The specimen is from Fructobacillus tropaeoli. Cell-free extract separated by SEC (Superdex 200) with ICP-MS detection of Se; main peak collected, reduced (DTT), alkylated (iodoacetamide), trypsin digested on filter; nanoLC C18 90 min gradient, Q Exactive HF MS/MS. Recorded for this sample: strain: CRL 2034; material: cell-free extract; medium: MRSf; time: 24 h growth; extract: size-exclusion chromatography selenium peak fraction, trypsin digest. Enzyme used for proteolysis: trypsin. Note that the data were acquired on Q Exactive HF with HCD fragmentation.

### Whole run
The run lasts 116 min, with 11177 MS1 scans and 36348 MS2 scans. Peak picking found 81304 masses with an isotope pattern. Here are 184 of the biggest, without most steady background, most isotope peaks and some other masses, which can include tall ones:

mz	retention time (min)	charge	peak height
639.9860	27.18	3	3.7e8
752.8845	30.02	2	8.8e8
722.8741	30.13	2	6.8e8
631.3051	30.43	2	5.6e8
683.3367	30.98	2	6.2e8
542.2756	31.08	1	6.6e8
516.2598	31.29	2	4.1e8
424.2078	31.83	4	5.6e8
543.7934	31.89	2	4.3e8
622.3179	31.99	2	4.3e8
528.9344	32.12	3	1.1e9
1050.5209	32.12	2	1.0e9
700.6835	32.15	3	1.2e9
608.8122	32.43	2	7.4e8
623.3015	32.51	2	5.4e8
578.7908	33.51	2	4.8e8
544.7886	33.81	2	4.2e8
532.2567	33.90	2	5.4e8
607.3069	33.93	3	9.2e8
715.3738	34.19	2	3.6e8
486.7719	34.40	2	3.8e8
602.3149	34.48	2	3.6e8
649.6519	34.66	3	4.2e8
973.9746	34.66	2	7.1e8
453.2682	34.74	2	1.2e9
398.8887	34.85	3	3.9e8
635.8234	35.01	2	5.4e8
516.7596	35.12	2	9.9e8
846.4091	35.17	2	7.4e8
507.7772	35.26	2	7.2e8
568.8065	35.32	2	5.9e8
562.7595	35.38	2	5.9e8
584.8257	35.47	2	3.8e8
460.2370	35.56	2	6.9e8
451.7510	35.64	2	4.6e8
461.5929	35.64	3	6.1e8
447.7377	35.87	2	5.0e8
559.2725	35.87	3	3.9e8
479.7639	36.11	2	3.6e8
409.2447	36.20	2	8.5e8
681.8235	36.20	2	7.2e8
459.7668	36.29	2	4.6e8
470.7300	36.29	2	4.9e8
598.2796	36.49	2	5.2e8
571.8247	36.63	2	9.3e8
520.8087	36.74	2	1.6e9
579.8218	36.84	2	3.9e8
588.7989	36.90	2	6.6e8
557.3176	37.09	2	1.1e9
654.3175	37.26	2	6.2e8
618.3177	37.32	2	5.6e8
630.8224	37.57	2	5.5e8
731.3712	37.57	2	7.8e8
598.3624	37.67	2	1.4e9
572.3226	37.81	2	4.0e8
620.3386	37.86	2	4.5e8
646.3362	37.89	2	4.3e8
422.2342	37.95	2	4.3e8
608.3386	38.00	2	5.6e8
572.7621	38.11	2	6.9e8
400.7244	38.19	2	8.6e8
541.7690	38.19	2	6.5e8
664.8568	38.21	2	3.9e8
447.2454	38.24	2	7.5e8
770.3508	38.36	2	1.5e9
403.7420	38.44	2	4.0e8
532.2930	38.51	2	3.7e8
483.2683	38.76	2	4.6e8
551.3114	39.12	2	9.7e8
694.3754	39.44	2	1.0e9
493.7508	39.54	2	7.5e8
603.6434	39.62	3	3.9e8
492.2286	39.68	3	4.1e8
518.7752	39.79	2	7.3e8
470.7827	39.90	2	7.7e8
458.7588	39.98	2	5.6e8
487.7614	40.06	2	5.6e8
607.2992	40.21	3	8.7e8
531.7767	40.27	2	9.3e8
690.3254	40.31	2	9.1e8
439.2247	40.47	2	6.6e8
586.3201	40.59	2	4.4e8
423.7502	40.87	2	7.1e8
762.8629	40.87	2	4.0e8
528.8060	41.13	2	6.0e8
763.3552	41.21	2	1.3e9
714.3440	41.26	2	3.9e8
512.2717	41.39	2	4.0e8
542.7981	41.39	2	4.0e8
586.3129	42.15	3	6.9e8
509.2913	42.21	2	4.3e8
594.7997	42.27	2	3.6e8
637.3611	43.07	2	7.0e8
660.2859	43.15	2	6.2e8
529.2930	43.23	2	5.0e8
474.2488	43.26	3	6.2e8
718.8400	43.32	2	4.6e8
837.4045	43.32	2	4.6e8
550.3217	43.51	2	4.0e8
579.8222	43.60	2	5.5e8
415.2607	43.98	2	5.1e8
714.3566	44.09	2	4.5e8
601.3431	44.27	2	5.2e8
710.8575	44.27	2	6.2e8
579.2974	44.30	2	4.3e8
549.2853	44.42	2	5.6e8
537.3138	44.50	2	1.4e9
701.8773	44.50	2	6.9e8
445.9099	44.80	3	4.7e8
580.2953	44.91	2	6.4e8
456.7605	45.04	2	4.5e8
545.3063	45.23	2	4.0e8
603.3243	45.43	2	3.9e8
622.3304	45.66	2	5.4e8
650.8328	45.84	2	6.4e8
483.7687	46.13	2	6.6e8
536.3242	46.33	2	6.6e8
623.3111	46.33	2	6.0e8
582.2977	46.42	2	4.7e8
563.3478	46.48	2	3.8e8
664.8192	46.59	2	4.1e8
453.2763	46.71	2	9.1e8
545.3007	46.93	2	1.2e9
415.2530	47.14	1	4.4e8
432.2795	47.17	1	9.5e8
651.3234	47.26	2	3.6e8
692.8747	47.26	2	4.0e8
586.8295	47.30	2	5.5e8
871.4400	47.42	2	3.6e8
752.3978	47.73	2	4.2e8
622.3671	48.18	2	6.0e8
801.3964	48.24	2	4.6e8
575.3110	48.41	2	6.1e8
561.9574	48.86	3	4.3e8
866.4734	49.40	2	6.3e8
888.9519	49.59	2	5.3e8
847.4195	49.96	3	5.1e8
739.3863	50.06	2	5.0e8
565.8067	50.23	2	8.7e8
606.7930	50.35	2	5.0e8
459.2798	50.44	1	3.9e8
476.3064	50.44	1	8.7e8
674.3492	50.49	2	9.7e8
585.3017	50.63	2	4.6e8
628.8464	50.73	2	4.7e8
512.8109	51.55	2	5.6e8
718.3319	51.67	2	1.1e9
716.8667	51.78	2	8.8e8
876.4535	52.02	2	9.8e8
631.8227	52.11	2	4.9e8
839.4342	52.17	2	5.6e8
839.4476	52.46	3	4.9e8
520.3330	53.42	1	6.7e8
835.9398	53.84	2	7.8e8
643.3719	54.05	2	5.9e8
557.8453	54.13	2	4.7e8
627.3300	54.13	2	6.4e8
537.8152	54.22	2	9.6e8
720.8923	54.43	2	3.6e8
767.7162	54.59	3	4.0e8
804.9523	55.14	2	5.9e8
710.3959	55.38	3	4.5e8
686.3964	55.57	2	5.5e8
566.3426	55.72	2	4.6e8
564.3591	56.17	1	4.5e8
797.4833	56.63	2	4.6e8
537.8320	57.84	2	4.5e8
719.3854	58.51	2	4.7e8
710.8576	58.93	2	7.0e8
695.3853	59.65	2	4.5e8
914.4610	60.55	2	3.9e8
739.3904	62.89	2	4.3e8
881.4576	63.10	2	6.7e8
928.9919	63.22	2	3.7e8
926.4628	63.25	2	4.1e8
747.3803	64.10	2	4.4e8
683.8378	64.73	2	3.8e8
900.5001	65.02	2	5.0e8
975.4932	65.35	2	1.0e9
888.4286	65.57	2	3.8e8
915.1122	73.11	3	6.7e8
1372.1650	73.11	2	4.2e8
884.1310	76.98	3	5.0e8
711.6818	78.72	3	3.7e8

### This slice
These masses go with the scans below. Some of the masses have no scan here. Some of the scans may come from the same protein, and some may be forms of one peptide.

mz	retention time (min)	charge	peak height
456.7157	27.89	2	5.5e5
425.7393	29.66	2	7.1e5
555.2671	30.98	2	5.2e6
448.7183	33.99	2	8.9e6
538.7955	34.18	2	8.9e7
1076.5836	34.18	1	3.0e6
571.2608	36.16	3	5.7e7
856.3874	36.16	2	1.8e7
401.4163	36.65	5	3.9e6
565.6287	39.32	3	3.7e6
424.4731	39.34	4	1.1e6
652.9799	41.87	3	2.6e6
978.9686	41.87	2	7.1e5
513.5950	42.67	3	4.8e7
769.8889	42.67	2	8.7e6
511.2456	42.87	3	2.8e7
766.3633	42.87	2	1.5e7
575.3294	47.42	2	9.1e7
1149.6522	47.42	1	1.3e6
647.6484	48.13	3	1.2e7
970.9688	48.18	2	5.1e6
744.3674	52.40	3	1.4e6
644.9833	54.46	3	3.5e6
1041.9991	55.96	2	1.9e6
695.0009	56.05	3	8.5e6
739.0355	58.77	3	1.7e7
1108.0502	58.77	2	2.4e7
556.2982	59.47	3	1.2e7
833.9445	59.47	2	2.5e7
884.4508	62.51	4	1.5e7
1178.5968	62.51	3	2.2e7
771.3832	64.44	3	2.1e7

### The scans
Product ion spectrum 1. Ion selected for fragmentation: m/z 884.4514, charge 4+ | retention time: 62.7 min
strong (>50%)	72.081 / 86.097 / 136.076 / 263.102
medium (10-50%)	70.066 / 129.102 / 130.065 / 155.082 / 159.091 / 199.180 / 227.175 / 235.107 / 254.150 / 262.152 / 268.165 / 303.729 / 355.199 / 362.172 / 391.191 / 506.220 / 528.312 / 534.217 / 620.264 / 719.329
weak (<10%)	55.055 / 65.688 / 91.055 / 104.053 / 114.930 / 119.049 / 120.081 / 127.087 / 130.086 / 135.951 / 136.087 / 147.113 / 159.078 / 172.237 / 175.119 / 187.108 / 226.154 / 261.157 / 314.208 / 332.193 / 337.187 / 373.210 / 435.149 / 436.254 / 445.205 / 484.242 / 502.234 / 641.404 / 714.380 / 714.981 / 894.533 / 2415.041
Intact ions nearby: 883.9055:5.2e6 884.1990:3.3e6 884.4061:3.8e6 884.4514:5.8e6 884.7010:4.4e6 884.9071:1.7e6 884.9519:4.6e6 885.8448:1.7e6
Candidates:
#1 LLSPSPVHYGDAPNENTNVIDWGYPGVLPVANK picked at isotope +1 - good, 85%
From: Aspartyl/glutamyl-tRNA(Asn/Gln) amidotransferase subunit B (gatB, A0A3F3HES4)
Peak labels:
Y immonium: 136.076
L/I immonium: 86.097
V immonium: 72.081
P immonium: 70.066
y5: 528.312
W immonium: 159.091
a2: 199.180
b2: 227.175
internal PVA: 268.165
internal PGV: 254.150
internal PG: 155.082
y1-H2O: 129.102
y6: 641.404
y3: 332.193
y9: 894.533
y2: 261.157
b3: 314.208
internal PG-CO: 127.087
y1-NH3: 130.086
y1: 147.113

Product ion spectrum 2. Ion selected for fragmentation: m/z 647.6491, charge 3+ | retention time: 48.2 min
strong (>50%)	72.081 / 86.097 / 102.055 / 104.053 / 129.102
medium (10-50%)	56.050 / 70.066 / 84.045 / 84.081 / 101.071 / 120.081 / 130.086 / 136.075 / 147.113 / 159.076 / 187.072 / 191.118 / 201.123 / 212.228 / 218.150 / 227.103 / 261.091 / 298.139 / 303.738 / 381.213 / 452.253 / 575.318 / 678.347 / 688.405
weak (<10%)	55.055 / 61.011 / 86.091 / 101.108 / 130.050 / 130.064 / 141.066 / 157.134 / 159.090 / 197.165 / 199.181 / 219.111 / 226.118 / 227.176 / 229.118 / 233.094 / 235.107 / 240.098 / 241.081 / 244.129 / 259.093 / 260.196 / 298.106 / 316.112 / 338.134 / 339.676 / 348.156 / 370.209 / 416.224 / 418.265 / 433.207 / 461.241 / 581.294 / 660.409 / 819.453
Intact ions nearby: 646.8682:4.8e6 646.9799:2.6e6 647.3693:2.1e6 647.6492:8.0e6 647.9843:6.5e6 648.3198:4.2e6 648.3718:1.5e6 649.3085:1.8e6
Candidates:
#1 KVFEAIMEGEEPEAYAK - firm, 99%
From: Aspartyl/glutamyl-tRNA(Asn/Gln) amidotransferase subunit B (gatB, A0A3F3HES4)
Peak labels:
L/I immonium: 86.097
E immonium: 102.055
M immonium: 104.053
y1-H2O: 129.102
V immonium: 72.081
K-NH3 immonium: 84.081
E-H2O immonium: 84.045
y1: 147.113
F immonium: 120.081
y6: 678.347
P immonium: 70.066
internal EG: 187.072
b6: 688.405
y2: 218.150
y1-NH3: 130.086
y4: 452.253
internal PEA: 298.139
y3: 381.213
Y immonium: 136.075
internal ME: 261.091
internal EP: 227.103
internal EG-CO: 159.076
b5: 575.318
y2-NH3: 201.123
internal ME-CO: 233.094
internal EE-H2O: 241.081
y6^2: 339.676
b4-NH3^2: 244.129
internal FEA: 348.156
internal EE: 259.093
internal EGE: 316.112
y5: 581.294
internal EGE-H2O: 298.106
b7: 819.453
a6: 660.409
a1: 101.108
internal AY: 235.107
internal FEAI: 461.241

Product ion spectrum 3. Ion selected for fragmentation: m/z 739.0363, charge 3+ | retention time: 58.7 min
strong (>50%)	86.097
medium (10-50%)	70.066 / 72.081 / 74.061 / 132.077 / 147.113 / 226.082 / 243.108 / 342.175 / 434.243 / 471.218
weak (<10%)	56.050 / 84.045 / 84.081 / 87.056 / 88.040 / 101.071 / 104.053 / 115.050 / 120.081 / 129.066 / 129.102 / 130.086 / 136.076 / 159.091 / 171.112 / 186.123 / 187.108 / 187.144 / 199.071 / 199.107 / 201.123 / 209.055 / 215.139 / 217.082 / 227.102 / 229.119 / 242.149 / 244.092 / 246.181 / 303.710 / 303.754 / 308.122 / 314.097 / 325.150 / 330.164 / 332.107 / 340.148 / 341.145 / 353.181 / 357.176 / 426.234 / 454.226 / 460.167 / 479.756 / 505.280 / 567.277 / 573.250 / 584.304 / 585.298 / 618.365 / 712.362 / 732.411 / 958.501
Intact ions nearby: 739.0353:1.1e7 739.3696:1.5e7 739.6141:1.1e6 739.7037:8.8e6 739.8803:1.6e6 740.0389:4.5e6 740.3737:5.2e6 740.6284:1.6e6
Candidates:
#1 NQVELQDTDLTPENLAGMVK - firm, 99%
From: Aspartyl/glutamyl-tRNA(Asn/Gln) amidotransferase subunit B (gatB, A0A3F3HES4)
Peak labels:
L/I immonium: 86.097
b2: 243.108
P immonium: 70.066
y1^2: 74.061
b3: 342.175
b4: 471.218
V immonium: 72.081
b2-NH3: 226.082
y1: 147.113
y4: 434.243
a1: 87.056
internal PE: 227.102
D immonium: 88.040
y9^2: 479.756
internal PEN: 341.145
y1-H2O: 129.102
internal TP: 199.107
y5: 505.280
internal VE: 229.119
y2: 246.181
Q immonium: 101.071
b5: 584.304
E-H2O immonium: 84.045
internal DT: 217.082
K-NH3 immonium: 84.081
y7: 732.411
internal DT-H2O: 199.071
internal DTD: 332.107
y1-NH3: 130.086
internal LQ: 242.149
internal QVE: 357.176
internal DTD-H2O: 314.097
b3-NH3: 325.150
internal LT: 215.139
internal VE-CO: 201.123
internal LT-CO: 187.144
internal QDTD: 460.167
internal QD: 244.092
internal PENL: 454.226
b6: 712.362
y6: 618.365
internal AG: 129.066
internal TDL: 330.164
M immonium: 104.053
y9: 958.501
b5-NH3: 567.277
internal TP-CO: 171.112

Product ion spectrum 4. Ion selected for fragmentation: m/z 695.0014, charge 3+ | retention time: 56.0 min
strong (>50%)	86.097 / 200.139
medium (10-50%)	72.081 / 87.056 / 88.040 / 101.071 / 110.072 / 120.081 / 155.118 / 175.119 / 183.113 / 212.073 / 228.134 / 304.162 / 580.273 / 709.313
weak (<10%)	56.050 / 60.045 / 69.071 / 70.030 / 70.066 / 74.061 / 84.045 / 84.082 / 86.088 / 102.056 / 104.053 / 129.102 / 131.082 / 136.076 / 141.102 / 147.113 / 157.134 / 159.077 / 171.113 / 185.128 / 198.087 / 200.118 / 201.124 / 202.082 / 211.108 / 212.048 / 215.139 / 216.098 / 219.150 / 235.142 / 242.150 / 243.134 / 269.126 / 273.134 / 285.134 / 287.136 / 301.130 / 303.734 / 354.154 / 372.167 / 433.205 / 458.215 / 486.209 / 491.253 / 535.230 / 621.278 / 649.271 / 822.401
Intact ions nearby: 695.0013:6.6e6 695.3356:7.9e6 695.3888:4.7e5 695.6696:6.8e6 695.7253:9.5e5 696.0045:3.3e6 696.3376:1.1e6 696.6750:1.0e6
Candidates:
#1 NINSFHYVQSALEFEER - good, 90%
From: Aspartyl/glutamyl-tRNA(Asn/Gln) amidotransferase subunit B (gatB, A0A3F3HES4)
Peak labels:
a2: 200.139
L/I immonium: 86.097
H immonium: 110.072
b2: 228.134
V immonium: 72.081
y4: 580.273
Q immonium: 101.071
y2: 304.162
y1: 175.119
F immonium: 120.081
a1: 87.056
y5: 709.313
E-H2O immonium: 84.045
Y immonium: 136.076
internal NSFH: 486.209
E immonium: 102.056
internal LE-CO: 215.139
y3: 433.205
internal SFH: 372.167
internal LE: 243.134
internal NS: 202.082
internal HY: 301.130
S immonium: 60.045
internal AL-CO: 157.134
internal QS-H2O: 198.087
y6: 822.401
internal FH: 285.134
internal HY-CO: 273.134
internal SFHY: 535.230
y2-NH3: 287.136
internal SA: 159.077
internal AL: 185.128
internal QS: 216.098
internal SA-CO: 131.082
internal SFH-H2O: 354.154
b2-NH3: 211.108

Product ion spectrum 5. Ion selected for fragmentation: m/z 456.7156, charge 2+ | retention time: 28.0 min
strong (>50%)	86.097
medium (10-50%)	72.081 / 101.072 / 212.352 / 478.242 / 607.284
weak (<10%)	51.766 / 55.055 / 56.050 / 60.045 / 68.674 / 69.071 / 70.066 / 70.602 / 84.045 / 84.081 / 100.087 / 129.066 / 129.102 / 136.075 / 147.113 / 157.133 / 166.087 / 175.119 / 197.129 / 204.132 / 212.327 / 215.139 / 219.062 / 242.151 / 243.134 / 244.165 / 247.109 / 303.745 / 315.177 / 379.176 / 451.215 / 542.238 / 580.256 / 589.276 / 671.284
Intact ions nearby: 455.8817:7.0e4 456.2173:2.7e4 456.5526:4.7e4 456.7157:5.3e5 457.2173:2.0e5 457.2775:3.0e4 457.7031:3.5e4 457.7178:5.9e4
Candidates:
#1 GAIEYGM[Oxidation]R - firm, 99%
From: Aspartyl/glutamyl-tRNA(Asn/Gln) amidotransferase subunit B (gatB, A0A3F3HES4)
Peak labels:
L/I immonium: 86.097
y5-CH4SO: 607.284
y4-CH4SO: 478.242
a2: 101.072
y4: 542.238
y5: 671.284
internal IE-CO: 215.139
y3: 379.176
y1: 175.119
y3-CH4SO: 315.177
b2: 129.066
internal IE: 243.134
b3: 242.151
E-H2O immonium: 84.045
Y immonium: 136.075

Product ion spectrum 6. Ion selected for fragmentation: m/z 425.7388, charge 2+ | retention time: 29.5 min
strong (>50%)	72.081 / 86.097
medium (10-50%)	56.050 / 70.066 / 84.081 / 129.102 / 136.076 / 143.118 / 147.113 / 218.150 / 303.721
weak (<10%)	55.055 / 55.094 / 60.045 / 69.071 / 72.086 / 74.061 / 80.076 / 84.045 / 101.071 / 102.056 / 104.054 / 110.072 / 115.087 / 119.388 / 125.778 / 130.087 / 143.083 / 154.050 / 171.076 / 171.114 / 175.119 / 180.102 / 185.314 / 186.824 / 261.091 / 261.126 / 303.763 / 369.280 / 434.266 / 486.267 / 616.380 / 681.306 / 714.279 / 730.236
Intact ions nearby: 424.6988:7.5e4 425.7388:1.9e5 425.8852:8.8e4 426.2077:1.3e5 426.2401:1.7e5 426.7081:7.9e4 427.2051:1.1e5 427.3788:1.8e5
Candidates: no reliable match

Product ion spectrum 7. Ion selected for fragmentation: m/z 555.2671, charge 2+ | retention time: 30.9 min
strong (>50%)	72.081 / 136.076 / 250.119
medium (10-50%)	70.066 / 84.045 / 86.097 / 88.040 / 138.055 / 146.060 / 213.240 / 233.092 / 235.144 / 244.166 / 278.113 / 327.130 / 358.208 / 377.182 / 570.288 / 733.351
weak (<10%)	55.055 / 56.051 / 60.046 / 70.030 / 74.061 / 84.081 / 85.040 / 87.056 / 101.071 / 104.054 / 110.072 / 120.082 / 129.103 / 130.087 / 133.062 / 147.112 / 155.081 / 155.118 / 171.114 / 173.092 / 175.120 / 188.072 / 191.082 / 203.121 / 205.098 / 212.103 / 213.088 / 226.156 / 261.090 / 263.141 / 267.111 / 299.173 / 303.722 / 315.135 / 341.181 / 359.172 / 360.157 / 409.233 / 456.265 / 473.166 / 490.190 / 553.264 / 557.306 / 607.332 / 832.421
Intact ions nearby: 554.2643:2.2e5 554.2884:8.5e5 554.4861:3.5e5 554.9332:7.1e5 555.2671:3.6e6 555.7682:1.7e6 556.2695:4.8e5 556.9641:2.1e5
Candidates:
#1 NYVYPDNPK - firm, 99%
From: Aspartyl/glutamyl-tRNA(Asn/Gln) amidotransferase subunit B (gatB, A0A3F3HES4)
Peak labels:
a2: 250.119
Y immonium: 136.076
V immonium: 72.081
y5: 570.288
b2: 278.113
P immonium: 70.066
b3: 377.182
D immonium: 88.040
internal PDN: 327.130
y6: 733.351
y2: 244.166
y3: 358.208
internal YV-CO: 235.144
internal NP: 212.103
y1-H2O: 129.103
a1: 87.056
y1: 147.112
K-NH3 immonium: 84.081
internal YPDN: 490.190
b3-NH3: 360.157
y3-NH3: 341.181
y7: 832.421
b3-H2O: 359.172
y2-H2O: 226.156
b2-NH3: 261.090
y5-NH3: 553.264
internal YV: 263.141
y1-NH3: 130.087
internal PD: 213.088

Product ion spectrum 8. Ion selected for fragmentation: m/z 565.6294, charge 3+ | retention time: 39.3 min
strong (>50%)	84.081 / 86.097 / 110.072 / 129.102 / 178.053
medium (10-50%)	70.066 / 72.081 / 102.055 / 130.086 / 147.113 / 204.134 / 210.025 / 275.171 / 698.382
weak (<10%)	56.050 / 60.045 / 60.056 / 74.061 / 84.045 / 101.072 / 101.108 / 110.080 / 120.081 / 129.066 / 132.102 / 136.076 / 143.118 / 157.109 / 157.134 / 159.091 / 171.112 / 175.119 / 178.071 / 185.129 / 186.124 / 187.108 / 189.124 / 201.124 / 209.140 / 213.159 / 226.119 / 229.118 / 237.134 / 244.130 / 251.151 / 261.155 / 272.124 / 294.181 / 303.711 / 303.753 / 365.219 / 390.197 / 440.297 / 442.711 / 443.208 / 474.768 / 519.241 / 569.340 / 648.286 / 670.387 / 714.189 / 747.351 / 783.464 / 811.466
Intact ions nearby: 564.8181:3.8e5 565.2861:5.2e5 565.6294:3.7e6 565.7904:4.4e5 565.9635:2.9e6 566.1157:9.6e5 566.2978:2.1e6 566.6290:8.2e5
Candidates:
#1 RIGIEELHVEEDAGK - firm, 99%
From: Aspartyl/glutamyl-tRNA(Asn/Gln) amidotransferase subunit B (gatB, A0A3F3HES4)
Peak labels:
H immonium: 110.072
K-NH3 immonium: 84.081
L/I immonium: 86.097
y1-H2O: 129.102
V immonium: 72.081
y1: 147.113
y3: 275.171
y1-NH3: 130.086
y2: 204.134
b6: 698.382
E immonium: 102.055
b7: 811.466
b8^2: 474.768
E-H2O immonium: 84.045
y6: 648.286
y7: 747.351
y2-H2O: 186.124
internal IG-CO: 143.118
internal VE: 229.118
y1^2: 74.061
internal LH: 251.151
internal VE-CO: 201.124
y4: 390.197
a6: 670.387
internal AG-CO: 101.072
b5: 569.340
internal IG: 171.112
y5: 519.241
b4: 440.297
internal HV-CO: 209.140
y8^2: 442.711
internal HV: 237.134
y2-NH3: 187.108
K immonium: 101.108
internal AG: 129.066

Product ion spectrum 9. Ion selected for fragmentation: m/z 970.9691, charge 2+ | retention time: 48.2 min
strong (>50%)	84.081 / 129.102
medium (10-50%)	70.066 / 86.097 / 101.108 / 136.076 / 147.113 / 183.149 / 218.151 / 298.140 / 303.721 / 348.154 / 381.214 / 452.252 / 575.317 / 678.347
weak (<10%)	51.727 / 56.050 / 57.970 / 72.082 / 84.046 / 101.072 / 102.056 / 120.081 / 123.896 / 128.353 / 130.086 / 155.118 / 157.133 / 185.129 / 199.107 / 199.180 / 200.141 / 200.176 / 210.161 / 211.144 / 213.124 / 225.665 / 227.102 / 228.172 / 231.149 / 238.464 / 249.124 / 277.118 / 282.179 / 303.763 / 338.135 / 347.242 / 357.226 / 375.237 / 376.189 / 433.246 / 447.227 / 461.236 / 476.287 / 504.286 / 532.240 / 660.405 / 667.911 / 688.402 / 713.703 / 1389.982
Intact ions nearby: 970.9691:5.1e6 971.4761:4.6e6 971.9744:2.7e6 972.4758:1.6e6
Same neutral mass as scan 2, at another charge and at about the same time. The peaks in common include that scan's b5, b6, y1, y2, y3, y4 and y6.
Candidates:
#1 KVFEAIMEGEEPEAYAK - firm, 99%
From: Aspartyl/glutamyl-tRNA(Asn/Gln) amidotransferase subunit B (gatB, A0A3F3HES4)
Peak labels:
K-NH3 immonium: 84.081
y1-H2O: 129.102
y2: 218.151
y1: 147.113
P immonium: 70.066
internal FEA: 348.154
L/I immonium: 86.097
Y immonium: 136.076
y6: 678.347
y3: 381.214
y4: 452.252
a1: 101.108
internal PEA: 298.140
b5: 575.317
F immonium: 120.081
V immonium: 72.082
b2-NH3: 211.144
y1-NH3: 130.086
a2: 200.176
b6: 688.402
b3: 375.237
b2: 228.172
a6: 660.405
b3-H2O: 357.226
E immonium: 102.056
internal VFEA: 447.227
b2-H2O: 210.161
a4: 476.287
internal VFE: 376.189
b4: 504.286
internal PEAYA: 532.240
y2-H2O: 200.141
a3: 347.242

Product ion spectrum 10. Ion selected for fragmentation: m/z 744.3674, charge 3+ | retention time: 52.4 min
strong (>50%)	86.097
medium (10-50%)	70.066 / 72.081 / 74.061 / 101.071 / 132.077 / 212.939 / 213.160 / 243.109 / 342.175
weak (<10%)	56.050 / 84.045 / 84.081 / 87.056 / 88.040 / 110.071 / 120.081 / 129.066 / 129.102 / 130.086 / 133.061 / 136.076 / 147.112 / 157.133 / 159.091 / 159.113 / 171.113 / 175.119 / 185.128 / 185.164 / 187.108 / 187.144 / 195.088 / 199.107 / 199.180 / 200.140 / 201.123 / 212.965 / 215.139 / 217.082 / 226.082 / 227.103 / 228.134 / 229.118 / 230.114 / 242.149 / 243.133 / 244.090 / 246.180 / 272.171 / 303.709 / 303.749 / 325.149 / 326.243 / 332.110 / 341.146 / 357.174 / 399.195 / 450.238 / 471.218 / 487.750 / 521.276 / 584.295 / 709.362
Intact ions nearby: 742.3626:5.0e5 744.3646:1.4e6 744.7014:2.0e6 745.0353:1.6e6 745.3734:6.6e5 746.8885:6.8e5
Against scan 3, the neutral mass is about 15.99 Da heavier. Recurring here: scan 3's b2, b3, b4, b5, y1, y1^2 and y2. Shifted by that mass, divided by the ion's charge: that scan's y4 to 450.238, y5 to 521.276, y9^2 to 487.750.
Candidates:
#1 NQVELQDTDLTPENLAGM[Oxidation]VK - good, 90%
From: Aspartyl/glutamyl-tRNA(Asn/Gln) amidotransferase subunit B (gatB, A0A3F3HES4)
Peak labels:
L/I immonium: 86.097
V immonium: 72.081
P immonium: 70.066
b2: 243.109
y1^2: 74.061
b3: 342.175
Q immonium: 101.071
internal PE: 227.103
b4: 471.218
y1-H2O: 129.102
y1: 147.112
b2-NH3: 226.082
E-H2O immonium: 84.045
a1: 87.056
y5: 521.276
y4: 450.238
internal PEN: 341.146
internal VE-CO: 201.123
K-NH3 immonium: 84.081
internal LT: 215.139
internal TP: 199.107
internal TP-CO: 171.113
y1-NH3: 130.086
D immonium: 88.040
internal VE: 229.118
internal LQ: 242.149
internal QV-CO: 200.140
internal LA: 185.128
internal LT-CO: 187.144
internal DT: 217.082
internal QV: 228.134
internal AG: 129.066
internal EL: 243.133
internal QD: 244.090
internal DTD: 332.110
y2: 246.180
internal QVE: 357.174
y9^2: 487.750
b3-NH3: 325.149
b5: 584.295
internal LA-CO: 157.133

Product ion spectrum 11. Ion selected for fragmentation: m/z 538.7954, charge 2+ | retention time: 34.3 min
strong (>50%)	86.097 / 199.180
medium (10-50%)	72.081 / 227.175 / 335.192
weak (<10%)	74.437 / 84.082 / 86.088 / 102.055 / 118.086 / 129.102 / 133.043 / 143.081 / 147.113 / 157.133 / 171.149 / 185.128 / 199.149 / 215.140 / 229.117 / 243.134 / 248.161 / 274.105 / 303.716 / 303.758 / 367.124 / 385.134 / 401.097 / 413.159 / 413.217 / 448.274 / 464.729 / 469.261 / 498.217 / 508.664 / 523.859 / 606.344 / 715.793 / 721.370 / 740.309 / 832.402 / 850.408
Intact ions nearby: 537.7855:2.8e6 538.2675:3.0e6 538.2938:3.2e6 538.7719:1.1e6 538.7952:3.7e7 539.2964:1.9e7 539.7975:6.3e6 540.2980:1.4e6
Candidates:
#1 LIEDGTISTK - firm, 99%
From: Aspartyl/glutamyl-tRNA(Asn/Gln) amidotransferase subunit B (gatB, A0A3F3HES4)
Peak labels:
L/I immonium: 86.097
a2: 199.180
b2: 227.175
y3: 335.192
y6: 606.344
y8: 850.408
E immonium: 102.055
y7: 721.370
y1: 147.113
y4: 448.274
y2: 248.161
internal TI: 215.140
K-NH3 immonium: 84.082
y1-H2O: 129.102
internal IE: 243.134
y8-H2O: 832.402
internal DGT: 274.105

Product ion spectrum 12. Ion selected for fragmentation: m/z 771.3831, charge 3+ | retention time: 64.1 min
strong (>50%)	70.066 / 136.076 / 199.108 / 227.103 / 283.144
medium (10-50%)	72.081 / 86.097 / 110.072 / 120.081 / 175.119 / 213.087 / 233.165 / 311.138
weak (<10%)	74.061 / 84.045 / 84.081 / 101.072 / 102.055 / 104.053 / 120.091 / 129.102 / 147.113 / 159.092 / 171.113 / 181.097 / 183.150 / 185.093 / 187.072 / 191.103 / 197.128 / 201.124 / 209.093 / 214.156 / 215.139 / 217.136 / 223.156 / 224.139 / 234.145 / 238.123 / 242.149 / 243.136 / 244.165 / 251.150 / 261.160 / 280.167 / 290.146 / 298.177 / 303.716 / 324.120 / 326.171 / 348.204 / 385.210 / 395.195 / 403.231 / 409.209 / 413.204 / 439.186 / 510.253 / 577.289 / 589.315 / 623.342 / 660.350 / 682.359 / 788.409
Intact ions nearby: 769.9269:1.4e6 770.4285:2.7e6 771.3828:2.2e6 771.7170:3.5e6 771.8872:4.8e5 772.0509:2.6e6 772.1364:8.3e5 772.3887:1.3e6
Candidates:
#1 YFPEPDLSPIHIDQAWIDR - firm, 99%
From: Aspartyl/glutamyl-tRNA(Asn/Gln) amidotransferase subunit B (gatB, A0A3F3HES4)
Peak labels:
P immonium: 70.066
Y immonium: 136.076
a2: 283.144
internal PE-CO: 199.108
internal PE: 227.103
F immonium: 120.081
L/I immonium: 86.097
H immonium: 110.072
y1: 175.119
internal PD: 213.087
b2: 311.138
internal PDL: 326.171
internal PDLS: 413.204
internal SP: 185.093
E immonium: 102.055
internal LS: 201.124
y9^2: 577.289
y3: 403.231
y11^2: 682.359
internal PIH: 348.204
y4: 589.315
y2: 290.146
internal PDLSP: 510.253
Q immonium: 101.072
internal LSP: 298.177
internal PEPD: 439.186
E-H2O immonium: 84.045
W immonium: 159.092
internal IH: 251.150
y5: 660.350
internal IH-CO: 223.156
internal LSP-H2O: 280.167
internal PE-H2O: 209.093
y6: 788.409
internal PDLSPI: 623.342

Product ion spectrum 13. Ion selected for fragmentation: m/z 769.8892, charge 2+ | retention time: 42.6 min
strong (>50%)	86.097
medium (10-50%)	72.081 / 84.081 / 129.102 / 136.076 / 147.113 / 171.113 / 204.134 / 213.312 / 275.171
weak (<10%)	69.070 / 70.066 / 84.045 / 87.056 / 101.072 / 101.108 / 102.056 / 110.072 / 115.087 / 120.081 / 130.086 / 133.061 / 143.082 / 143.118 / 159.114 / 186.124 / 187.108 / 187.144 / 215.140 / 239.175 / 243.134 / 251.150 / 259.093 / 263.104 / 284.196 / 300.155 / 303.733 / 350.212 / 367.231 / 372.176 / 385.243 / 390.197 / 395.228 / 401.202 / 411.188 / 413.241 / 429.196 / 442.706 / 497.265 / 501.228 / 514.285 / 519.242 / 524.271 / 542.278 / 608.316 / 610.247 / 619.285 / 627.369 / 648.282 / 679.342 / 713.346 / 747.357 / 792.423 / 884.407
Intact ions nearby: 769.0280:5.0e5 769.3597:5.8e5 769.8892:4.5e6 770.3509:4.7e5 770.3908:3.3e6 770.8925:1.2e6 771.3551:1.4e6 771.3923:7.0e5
Against scan 8, the neutral mass is about 156.10 Da lighter. Recurring here: that scan's y1, y2, y3, y4, y5, y6, y7 and y8^2. Moved by the same mass: scan 8's b4 to 284.196 (b3 here), b5 to 413.241 (b4 here), b6 to 542.278 (b5 here).
Candidates:
#1 IGIEELHVEEDAGK - firm, 99%
From: Aspartyl/glutamyl-tRNA(Asn/Gln) amidotransferase subunit B (gatB, A0A3F3HES4)
Peak labels:
L/I immonium: 86.097
y3: 275.171
y2: 204.134
y1-H2O: 129.102
V immonium: 72.081
y1: 147.113
K-NH3 immonium: 84.081
b2: 171.113
a2: 143.118
internal GIEE: 429.196
y6: 648.282
y1-NH3: 130.086
H immonium: 110.072
y2-H2O: 186.124
b3: 284.196
internal GIE: 300.155
internal IE: 243.134
y2-NH3: 187.108
y4: 390.197
internal IEE: 372.176
y7: 747.357
b5: 542.278
internal EE: 259.093
b4: 413.241
y5: 519.242
E immonium: 102.056
a5: 514.285
a4: 385.243
b5-H2O: 524.271
internal LH: 251.150
y8: 884.407
internal IE-CO: 215.140
b4-H2O: 395.228
b7: 792.423
y13^2: 713.346
y8^2: 442.706
y11-H2O^2: 619.285
K immonium: 101.108
E-H2O immonium: 84.045
y5-H2O: 501.228

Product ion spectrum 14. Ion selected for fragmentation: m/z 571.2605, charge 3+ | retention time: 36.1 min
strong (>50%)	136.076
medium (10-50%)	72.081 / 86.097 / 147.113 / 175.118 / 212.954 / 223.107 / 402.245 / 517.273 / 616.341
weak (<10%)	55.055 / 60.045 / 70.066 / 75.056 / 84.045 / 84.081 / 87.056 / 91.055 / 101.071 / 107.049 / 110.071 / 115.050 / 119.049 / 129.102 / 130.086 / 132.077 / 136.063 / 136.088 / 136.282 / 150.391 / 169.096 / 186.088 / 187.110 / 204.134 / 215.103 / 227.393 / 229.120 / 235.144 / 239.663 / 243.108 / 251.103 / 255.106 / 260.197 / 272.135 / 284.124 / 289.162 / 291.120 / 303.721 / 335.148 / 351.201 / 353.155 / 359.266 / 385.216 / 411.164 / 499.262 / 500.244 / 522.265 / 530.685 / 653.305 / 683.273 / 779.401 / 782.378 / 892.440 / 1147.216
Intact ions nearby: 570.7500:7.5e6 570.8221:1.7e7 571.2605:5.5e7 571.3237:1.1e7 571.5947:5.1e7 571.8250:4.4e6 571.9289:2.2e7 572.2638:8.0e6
Candidates:
#1 NTHGTDGYSYVDLNR - firm, 99%
From: Aspartyl/glutamyl-tRNA(Asn/Gln) amidotransferase subunit B (gatB, A0A3F3HES4)
Peak labels:
Y immonium: 136.076
V immonium: 72.081
y4: 517.273
y3: 402.245
y5: 616.341
internal YS-CO: 223.107
L/I immonium: 86.097
y1: 175.118
S immonium: 60.045
internal YS: 251.103
y2: 289.162
y2-NH3: 272.135
H immonium: 110.071
b7: 683.273
y6: 779.401
a1: 87.056
y3-NH3: 385.216
y4-H2O: 499.262
b3: 353.155
b3-H2O: 335.148
y4-NH3: 500.244
internal VD: 215.103
internal DL: 229.120
internal HGTD: 411.164

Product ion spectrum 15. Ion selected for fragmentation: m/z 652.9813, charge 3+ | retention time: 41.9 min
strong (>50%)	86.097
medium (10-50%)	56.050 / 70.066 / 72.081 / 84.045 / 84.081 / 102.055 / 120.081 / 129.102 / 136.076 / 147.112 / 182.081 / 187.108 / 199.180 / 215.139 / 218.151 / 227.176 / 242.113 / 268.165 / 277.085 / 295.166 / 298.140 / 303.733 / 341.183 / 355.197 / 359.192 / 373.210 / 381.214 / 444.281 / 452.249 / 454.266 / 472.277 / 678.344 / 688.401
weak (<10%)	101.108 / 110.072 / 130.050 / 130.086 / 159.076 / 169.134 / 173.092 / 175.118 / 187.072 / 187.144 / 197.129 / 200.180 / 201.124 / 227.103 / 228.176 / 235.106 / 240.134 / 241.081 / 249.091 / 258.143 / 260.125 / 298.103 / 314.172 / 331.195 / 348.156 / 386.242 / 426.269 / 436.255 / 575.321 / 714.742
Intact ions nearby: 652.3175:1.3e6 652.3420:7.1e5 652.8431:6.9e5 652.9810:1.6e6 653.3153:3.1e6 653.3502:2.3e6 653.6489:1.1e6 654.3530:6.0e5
Compared with scan 2, this peptide measures about 16.00 Da heavier. The peaks in common include scan 2's b5, b6, y1, y2, y3, y4 and y6.
Candidates:
#1 KVFEAIM[Oxidation]EGEEPEAYAK - good, 90%
From: Aspartyl/glutamyl-tRNA(Asn/Gln) amidotransferase subunit B (gatB, A0A3F3HES4)
Peak labels:
L/I immonium: 86.097
V immonium: 72.081
E immonium: 102.055
K-NH3 immonium: 84.081
y1-H2O: 129.102
P immonium: 70.066
y6: 678.344
Y immonium: 136.076
E-H2O immonium: 84.045
y2: 218.151
y1: 147.112
b6: 688.401
y4: 452.249
internal PEA: 298.140
F immonium: 120.081
y3: 381.214
b5: 575.321
internal FEA: 348.156
y2-NH3: 201.124
internal EAI: 314.172
y1-NH3: 130.086
a1: 101.108

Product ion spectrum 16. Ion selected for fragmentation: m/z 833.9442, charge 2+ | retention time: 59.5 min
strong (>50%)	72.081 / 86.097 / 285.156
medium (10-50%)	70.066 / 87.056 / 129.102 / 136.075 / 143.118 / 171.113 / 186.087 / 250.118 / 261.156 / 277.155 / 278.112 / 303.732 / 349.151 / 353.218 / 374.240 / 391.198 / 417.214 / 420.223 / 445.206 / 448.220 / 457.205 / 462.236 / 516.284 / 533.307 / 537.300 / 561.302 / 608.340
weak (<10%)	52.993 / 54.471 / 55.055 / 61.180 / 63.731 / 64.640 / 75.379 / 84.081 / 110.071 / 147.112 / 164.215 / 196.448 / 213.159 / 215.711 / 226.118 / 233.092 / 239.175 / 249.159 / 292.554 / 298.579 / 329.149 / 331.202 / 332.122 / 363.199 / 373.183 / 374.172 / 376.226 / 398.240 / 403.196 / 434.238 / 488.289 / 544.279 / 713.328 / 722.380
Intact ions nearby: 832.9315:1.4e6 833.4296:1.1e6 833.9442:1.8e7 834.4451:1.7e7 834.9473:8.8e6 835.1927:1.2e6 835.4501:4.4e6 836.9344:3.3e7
Candidates:
#1 VANYLIGDVNAYLNK - firm, 99%
From: Aspartyl/glutamyl-tRNA(Asn/Gln) amidotransferase subunit B (gatB, A0A3F3HES4)
Peak labels:
b3: 285.156
V immonium: 72.081
L/I immonium: 86.097
internal ANY: 349.151
N immonium: 87.056
internal NYL: 391.198
a4: 420.223
b2: 171.113
internal NY-CO: 250.118
y2: 261.156
b4: 448.220
internal NY: 278.112
internal ANYL: 462.236
Y immonium: 136.075
y3: 374.240
y4: 537.300
a2: 143.118
internal AN: 186.087
internal YL: 277.155
b5: 561.302
a5: 533.307
y1-H2O: 129.102
y5: 608.340
y1: 147.112
b5-NH3: 544.279
y6: 722.380
internal YL-CO: 249.159
K-NH3 immonium: 84.081

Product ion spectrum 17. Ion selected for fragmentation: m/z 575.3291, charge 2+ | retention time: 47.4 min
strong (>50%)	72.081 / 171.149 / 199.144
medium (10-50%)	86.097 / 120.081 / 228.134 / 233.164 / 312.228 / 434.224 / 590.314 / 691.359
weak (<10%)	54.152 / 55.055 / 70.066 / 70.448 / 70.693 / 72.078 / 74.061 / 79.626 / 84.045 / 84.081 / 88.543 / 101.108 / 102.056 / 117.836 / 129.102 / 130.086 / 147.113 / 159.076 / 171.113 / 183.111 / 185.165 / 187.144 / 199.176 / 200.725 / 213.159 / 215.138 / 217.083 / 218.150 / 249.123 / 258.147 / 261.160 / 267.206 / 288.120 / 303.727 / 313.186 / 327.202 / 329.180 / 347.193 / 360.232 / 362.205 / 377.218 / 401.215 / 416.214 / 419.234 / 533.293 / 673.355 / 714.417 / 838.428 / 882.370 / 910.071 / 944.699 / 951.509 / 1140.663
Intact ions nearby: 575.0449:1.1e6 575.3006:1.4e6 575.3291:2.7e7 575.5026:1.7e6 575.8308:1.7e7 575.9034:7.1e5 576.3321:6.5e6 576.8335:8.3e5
Candidates:
#1 VVLFTGVSEAK - firm, 99%
From: Aspartyl/glutamyl-tRNA(Asn/Gln) amidotransferase subunit B (gatB, A0A3F3HES4)
Peak labels:
V immonium: 72.081
a2: 171.149
b2: 199.144
L/I immonium: 86.097
y7: 691.359
y4: 434.224
internal LF-CO: 233.164
F immonium: 120.081
y6: 590.314
b3: 312.228
y2: 218.150
y1-H2O: 129.102
internal LF: 261.160
internal VL-CO: 185.165
y8: 838.428
y1: 147.113
internal VL: 213.159
y3: 347.193
internal FT: 249.123
y3-H2O: 329.180
y9: 951.509
y5: 533.293
K-NH3 immonium: 84.081
E-H2O immonium: 84.045
y4-H2O: 416.214
internal LFT: 362.205
y1-NH3: 130.086
E immonium: 102.056
internal SE: 217.083
internal SEA: 288.120
internal TG: 159.076
K immonium: 101.108
y7-H2O: 673.355
y5-H2O^2: 258.147
T immonium: 74.061

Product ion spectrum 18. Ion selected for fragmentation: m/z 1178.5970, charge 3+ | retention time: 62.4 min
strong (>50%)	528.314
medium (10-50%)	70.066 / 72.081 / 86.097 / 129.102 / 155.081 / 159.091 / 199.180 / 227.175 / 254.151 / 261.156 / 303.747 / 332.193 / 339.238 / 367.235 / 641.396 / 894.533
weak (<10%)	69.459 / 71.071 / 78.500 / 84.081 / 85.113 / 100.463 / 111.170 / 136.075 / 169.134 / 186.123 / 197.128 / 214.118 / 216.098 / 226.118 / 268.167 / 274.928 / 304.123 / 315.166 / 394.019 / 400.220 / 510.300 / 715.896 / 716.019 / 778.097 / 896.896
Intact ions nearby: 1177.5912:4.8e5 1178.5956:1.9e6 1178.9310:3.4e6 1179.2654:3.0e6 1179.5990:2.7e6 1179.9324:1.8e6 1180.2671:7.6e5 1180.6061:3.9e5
Candidates:
#1 LLSPSPVHYGDAPNENTNVIDWGYPGVLPVANK - tentative, 60%
From: Aspartyl/glutamyl-tRNA(Asn/Gln) amidotransferase subunit B (gatB, A0A3F3HES4), if the peptide is right
Peak labels:
y5: 528.314
L/I immonium: 86.097
y3: 332.193
P immonium: 70.066
a2: 199.180
y2: 261.156
internal PGV: 254.151
y6: 641.396
y1-H2O: 129.102
b2: 227.175
W immonium: 159.091
internal PGVL: 367.235
V immonium: 72.081
internal PG: 155.081
y9: 894.533
y3-NH3: 315.166
K-NH3 immonium: 84.081
internal NT: 216.098
internal NV-CO: 186.123
internal PV: 197.128
internal PVA: 268.167
internal NV: 214.118
internal PV-CO: 169.134
Y immonium: 136.075

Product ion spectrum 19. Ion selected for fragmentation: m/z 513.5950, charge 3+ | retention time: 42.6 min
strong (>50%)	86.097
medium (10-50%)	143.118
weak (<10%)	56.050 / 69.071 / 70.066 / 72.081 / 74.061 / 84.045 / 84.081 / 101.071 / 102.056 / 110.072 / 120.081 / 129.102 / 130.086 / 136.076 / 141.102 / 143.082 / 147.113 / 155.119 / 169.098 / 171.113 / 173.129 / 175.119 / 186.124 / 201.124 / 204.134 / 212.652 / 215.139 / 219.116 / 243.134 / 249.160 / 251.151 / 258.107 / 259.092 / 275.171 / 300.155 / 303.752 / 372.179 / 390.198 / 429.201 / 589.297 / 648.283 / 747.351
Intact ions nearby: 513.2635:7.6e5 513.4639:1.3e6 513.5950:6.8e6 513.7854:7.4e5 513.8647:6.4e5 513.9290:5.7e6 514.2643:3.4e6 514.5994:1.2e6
Same neutral mass as scan 13, at another charge and at about the same time. The peaks in common include that scan's b2, y1, y2, y3, y4, y6 and y7.
Candidates:
#1 IGIEELHVEEDAGK - firm, 99%
From: Aspartyl/glutamyl-tRNA(Asn/Gln) amidotransferase subunit B (gatB, A0A3F3HES4)
Peak labels:
L/I immonium: 86.097
a2: 143.118
b2: 171.113
V immonium: 72.081
y1-H2O: 129.102
y3: 275.171
K-NH3 immonium: 84.081
y1: 147.113
H immonium: 110.072
y2: 204.134
y1-NH3: 130.086
internal EE: 259.092
E immonium: 102.056
y7: 747.351
y6: 648.283
internal GIE: 300.155
internal GIEE: 429.201
y4: 390.198
y1^2: 74.061
internal IE: 243.134
E-H2O immonium: 84.045
y2-H2O: 186.124
internal LH: 251.151
internal IE-CO: 215.139
internal IEE: 372.179

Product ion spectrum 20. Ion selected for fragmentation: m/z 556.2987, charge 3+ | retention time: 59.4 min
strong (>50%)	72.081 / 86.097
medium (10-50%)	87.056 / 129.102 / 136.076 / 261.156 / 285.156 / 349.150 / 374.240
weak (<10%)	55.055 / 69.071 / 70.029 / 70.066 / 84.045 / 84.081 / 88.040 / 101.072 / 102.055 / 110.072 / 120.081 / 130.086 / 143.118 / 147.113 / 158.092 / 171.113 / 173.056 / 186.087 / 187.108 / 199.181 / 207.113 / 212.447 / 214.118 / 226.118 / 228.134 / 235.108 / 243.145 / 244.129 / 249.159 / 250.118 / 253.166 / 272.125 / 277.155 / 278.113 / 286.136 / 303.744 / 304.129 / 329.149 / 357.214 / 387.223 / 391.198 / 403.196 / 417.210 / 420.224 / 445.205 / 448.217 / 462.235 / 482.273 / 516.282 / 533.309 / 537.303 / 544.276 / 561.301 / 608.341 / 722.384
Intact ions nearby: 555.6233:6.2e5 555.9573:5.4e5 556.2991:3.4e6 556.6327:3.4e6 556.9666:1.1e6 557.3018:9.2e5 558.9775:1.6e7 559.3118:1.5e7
Same neutral mass as scan 16, in a different charge state and at about the same time. Recurring here: scan 16's b4, b5, y1, y2, y3, y4, y5 and y6.
Candidates:
#1 VANYLIGDVNAYLNK - firm, 99%
From: Aspartyl/glutamyl-tRNA(Asn/Gln) amidotransferase subunit B (gatB, A0A3F3HES4)
Peak labels:
L/I immonium: 86.097
V immonium: 72.081
Y immonium: 136.076
y2: 261.156
N immonium: 87.056
b3: 285.156
internal ANY: 349.150
y1-H2O: 129.102
y3: 374.240
a4: 420.224
b4: 448.217
internal NYL: 391.198
b2: 171.113
a2: 143.118
internal ANYL: 462.235
y5: 608.341
b5: 561.301
internal NY-CO: 250.118
internal NY: 278.113
internal AN: 186.087
internal YL: 277.155
y6: 722.384
y4: 537.303
y1: 147.113
K-NH3 immonium: 84.081
internal YL-CO: 249.159
y2-NH3: 244.129
b5-NH3: 544.276
internal VN: 214.118
internal GD: 173.056
D immonium: 88.040
a5: 533.309
internal AN-CO: 158.092
y1-NH3: 130.086
internal AY: 235.108
internal LN: 228.134
y2-H2O: 243.145
y3-NH3: 357.214
internal AY-CO: 207.113
internal GDV: 272.125

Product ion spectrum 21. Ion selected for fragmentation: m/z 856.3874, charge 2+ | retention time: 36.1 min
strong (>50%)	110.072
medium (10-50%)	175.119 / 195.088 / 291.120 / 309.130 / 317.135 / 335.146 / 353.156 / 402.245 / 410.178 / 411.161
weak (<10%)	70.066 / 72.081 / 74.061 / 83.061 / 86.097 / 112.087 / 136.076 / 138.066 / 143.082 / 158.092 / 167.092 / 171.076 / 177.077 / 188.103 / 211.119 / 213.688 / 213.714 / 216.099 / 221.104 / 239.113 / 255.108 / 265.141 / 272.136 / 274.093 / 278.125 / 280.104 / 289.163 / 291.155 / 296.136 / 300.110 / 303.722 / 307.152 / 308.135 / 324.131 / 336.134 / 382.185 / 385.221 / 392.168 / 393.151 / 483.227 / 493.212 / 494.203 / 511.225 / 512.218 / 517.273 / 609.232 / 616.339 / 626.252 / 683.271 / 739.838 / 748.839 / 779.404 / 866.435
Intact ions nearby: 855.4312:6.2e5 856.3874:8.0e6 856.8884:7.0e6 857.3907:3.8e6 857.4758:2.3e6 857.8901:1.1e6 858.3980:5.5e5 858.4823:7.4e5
The same neutral mass as scan 14, in a different charge state and at about the same time. The peaks in common include scan 14's b3, b7, y1, y2, y3, y4, y5 and y6.
Candidates:
#1 NTHGTDGYSYVDLNR - firm, 99%
From: Aspartyl/glutamyl-tRNA(Asn/Gln) amidotransferase subunit B (gatB, A0A3F3HES4)
Peak labels:
H immonium: 110.072
y3: 402.245
internal HG: 195.088
b3: 353.156
b3-H2O: 335.146
y1: 175.119
internal HGTD: 411.161
b4: 410.178
y4: 517.273
internal TH: 239.113
a2: 188.103
y2: 289.163
internal THG: 296.136
y13^2: 748.839
b6: 626.252
b5: 511.225
y2-NH3: 272.136
internal HG-CO: 167.092
b4-NH3: 393.151
y5: 616.339
b2: 216.099
L/I immonium: 86.097
T immonium: 74.061
Y immonium: 136.076
V immonium: 72.081
y3-NH3: 385.221
a5: 483.227
b5-NH3: 494.203
b4-H2O: 392.168
y7: 866.435
a4: 382.185
y13-H2O^2: 739.838
y1-NH3: 158.092
R-NH3 immonium: 112.087
y6: 779.404
internal TH-H2O: 221.104
internal TH-CO: 211.119
internal THG-H2O: 278.125
b5-H2O: 493.212
b6-NH3: 609.232
b7: 683.271

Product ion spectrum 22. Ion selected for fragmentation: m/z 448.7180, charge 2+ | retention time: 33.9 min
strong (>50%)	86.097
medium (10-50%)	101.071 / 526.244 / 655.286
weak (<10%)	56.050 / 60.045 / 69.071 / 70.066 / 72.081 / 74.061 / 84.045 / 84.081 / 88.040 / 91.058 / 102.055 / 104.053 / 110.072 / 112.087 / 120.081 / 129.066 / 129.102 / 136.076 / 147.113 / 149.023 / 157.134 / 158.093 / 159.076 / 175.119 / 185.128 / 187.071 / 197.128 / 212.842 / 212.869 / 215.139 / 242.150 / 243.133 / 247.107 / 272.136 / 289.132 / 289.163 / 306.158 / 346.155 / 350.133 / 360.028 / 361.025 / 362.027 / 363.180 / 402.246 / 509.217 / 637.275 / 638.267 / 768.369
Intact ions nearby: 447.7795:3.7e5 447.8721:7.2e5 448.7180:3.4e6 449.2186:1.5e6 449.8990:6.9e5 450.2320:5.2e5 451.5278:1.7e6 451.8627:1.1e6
Relative to scan 5, this peptide measures about 16.00 Da lighter. Recurring here: that scan's b2, b3 and y1. Shifted by that mass: that scan's y3 to 363.180, y4 to 526.244, y5 to 655.286.
Candidates:
#1 GAIEYGMR - firm, 99%
From: Aspartyl/glutamyl-tRNA(Asn/Gln) amidotransferase subunit B (gatB, A0A3F3HES4)
Peak labels:
L/I immonium: 86.097
y4: 526.244
y5: 655.286
a2: 101.071
y1: 175.119
y3: 363.180
internal IE-CO: 215.139
Y immonium: 136.076
internal IE: 243.133
b2: 129.066
b3: 242.150
M immonium: 104.053
y5-H2O: 637.275
E immonium: 102.055
internal AI-CO: 157.134
E-H2O immonium: 84.045
y1-NH3: 158.093
y3-NH3: 346.155
y6: 768.369
y4-NH3: 509.217
R-NH3 immonium: 112.087
y2-NH3: 289.132
internal AI: 185.128
internal EYG: 350.133
y2: 306.158

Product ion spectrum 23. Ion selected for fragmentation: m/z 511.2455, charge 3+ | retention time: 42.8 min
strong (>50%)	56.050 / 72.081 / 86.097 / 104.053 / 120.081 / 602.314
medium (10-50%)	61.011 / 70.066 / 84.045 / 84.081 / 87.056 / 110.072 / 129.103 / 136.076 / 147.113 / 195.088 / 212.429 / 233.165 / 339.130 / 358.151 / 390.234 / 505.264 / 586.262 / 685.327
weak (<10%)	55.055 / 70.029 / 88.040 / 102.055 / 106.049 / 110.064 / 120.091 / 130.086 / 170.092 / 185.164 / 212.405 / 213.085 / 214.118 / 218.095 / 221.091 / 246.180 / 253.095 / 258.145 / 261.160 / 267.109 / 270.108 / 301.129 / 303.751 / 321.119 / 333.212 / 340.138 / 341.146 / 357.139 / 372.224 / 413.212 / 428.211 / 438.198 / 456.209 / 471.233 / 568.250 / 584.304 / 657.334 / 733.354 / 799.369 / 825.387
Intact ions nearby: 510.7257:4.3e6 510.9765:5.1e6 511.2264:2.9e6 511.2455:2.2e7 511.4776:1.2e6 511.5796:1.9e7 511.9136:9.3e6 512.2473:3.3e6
Candidates:
#1 HGYLDVNMPDGSVK - firm, 99%
From: Aspartyl/glutamyl-tRNA(Asn/Gln) amidotransferase subunit B (gatB, A0A3F3HES4)
Peak labels:
V immonium: 72.081
M immonium: 104.053
L/I immonium: 86.097
y6: 602.314
H immonium: 110.072
b5: 586.262
N immonium: 87.056
y4: 390.234
P immonium: 70.066
b2: 195.088
y1: 147.113
b3: 358.151
Y immonium: 136.076
y1-H2O: 129.103
y5: 505.264
K-NH3 immonium: 84.081
b6: 685.327
internal PDGS: 357.139
y1-NH3: 130.086
D immonium: 88.040
b7: 799.369
internal PDG: 270.108
internal VN: 214.118
b4: 471.233
internal PDGSV: 456.209
b3-H2O: 340.138
b5-H2O: 568.250
a6: 657.334
internal PD: 213.085
y2: 246.180
y4-H2O: 372.224
y7: 733.354
y6-H2O: 584.304
y3: 333.212
internal GY: 221.091

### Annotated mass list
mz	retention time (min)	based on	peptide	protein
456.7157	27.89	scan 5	GAIEYGM[Oxidation]R	gatB
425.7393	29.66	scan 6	not assigned	-
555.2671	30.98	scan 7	NYVYPDNPK	gatB
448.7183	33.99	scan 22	GAIEYGMR	gatB
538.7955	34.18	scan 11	LIEDGTISTK	gatB
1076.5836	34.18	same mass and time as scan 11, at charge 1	LIEDGTISTK	gatB
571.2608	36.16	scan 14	NTHGTDGYSYVDLNR	gatB
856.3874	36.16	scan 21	NTHGTDGYSYVDLNR	gatB
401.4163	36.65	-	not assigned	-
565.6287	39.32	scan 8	RIGIEELHVEEDAGK	gatB
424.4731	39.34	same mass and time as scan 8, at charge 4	RIGIEELHVEEDAGK	gatB
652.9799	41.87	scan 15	KVFEAIM[Oxidation]EGEEPEAYAK	gatB
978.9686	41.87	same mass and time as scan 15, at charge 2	KVFEAIM[Oxidation]EGEEPEAYAK	gatB
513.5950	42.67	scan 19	IGIEELHVEEDAGK	gatB
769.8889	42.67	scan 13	IGIEELHVEEDAGK	gatB
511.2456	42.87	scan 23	HGYLDVNMPDGSVK	gatB
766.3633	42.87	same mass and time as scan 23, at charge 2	HGYLDVNMPDGSVK	gatB
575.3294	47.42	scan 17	VVLFTGVSEAK	gatB
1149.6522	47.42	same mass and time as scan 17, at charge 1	VVLFTGVSEAK	gatB
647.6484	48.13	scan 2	KVFEAIMEGEEPEAYAK	gatB
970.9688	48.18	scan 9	KVFEAIMEGEEPEAYAK	gatB
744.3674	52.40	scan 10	NQVELQDTDLTPENLAGM[Oxidation]VK	gatB
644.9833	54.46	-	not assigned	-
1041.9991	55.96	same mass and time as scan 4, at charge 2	NINSFHYVQSALEFEER	gatB
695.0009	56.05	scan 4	NINSFHYVQSALEFEER	gatB
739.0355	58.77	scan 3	NQVELQDTDLTPENLAGMVK	gatB
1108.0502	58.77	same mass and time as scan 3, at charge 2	NQVELQDTDLTPENLAGMVK	gatB
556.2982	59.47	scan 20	VANYLIGDVNAYLNK	gatB
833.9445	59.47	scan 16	VANYLIGDVNAYLNK	gatB
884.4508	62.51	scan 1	LLSPSPVHYGDAPNENTNVIDWGYPGVLPVANK picked at isotope +1	gatB
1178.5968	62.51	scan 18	LLSPSPVHYGDAPNENTNVIDWGYPGVLPVANK (uncertain)	gatB, if the peptide is right
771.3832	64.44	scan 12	YFPEPDLSPIHIDQAWIDR	gatB

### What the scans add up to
- Scans 1, 2, 3, 4, 5, 7, 8, 9, 10, 11, 12, 13, 14, 15, 16, 17, 19, 20, 21, 22 and 23: 14 peptides of Aspartyl/glutamyl-tRNA(Asn/Gln) amidotransferase subunit B (gatB, A0A3F3HES4). These scans cover residues 24-64, 83-91, 105-148, 178-188, 218-234, 274-292, 349-393 and 397-413 of its 483 residues. Scan 18 may belong here too.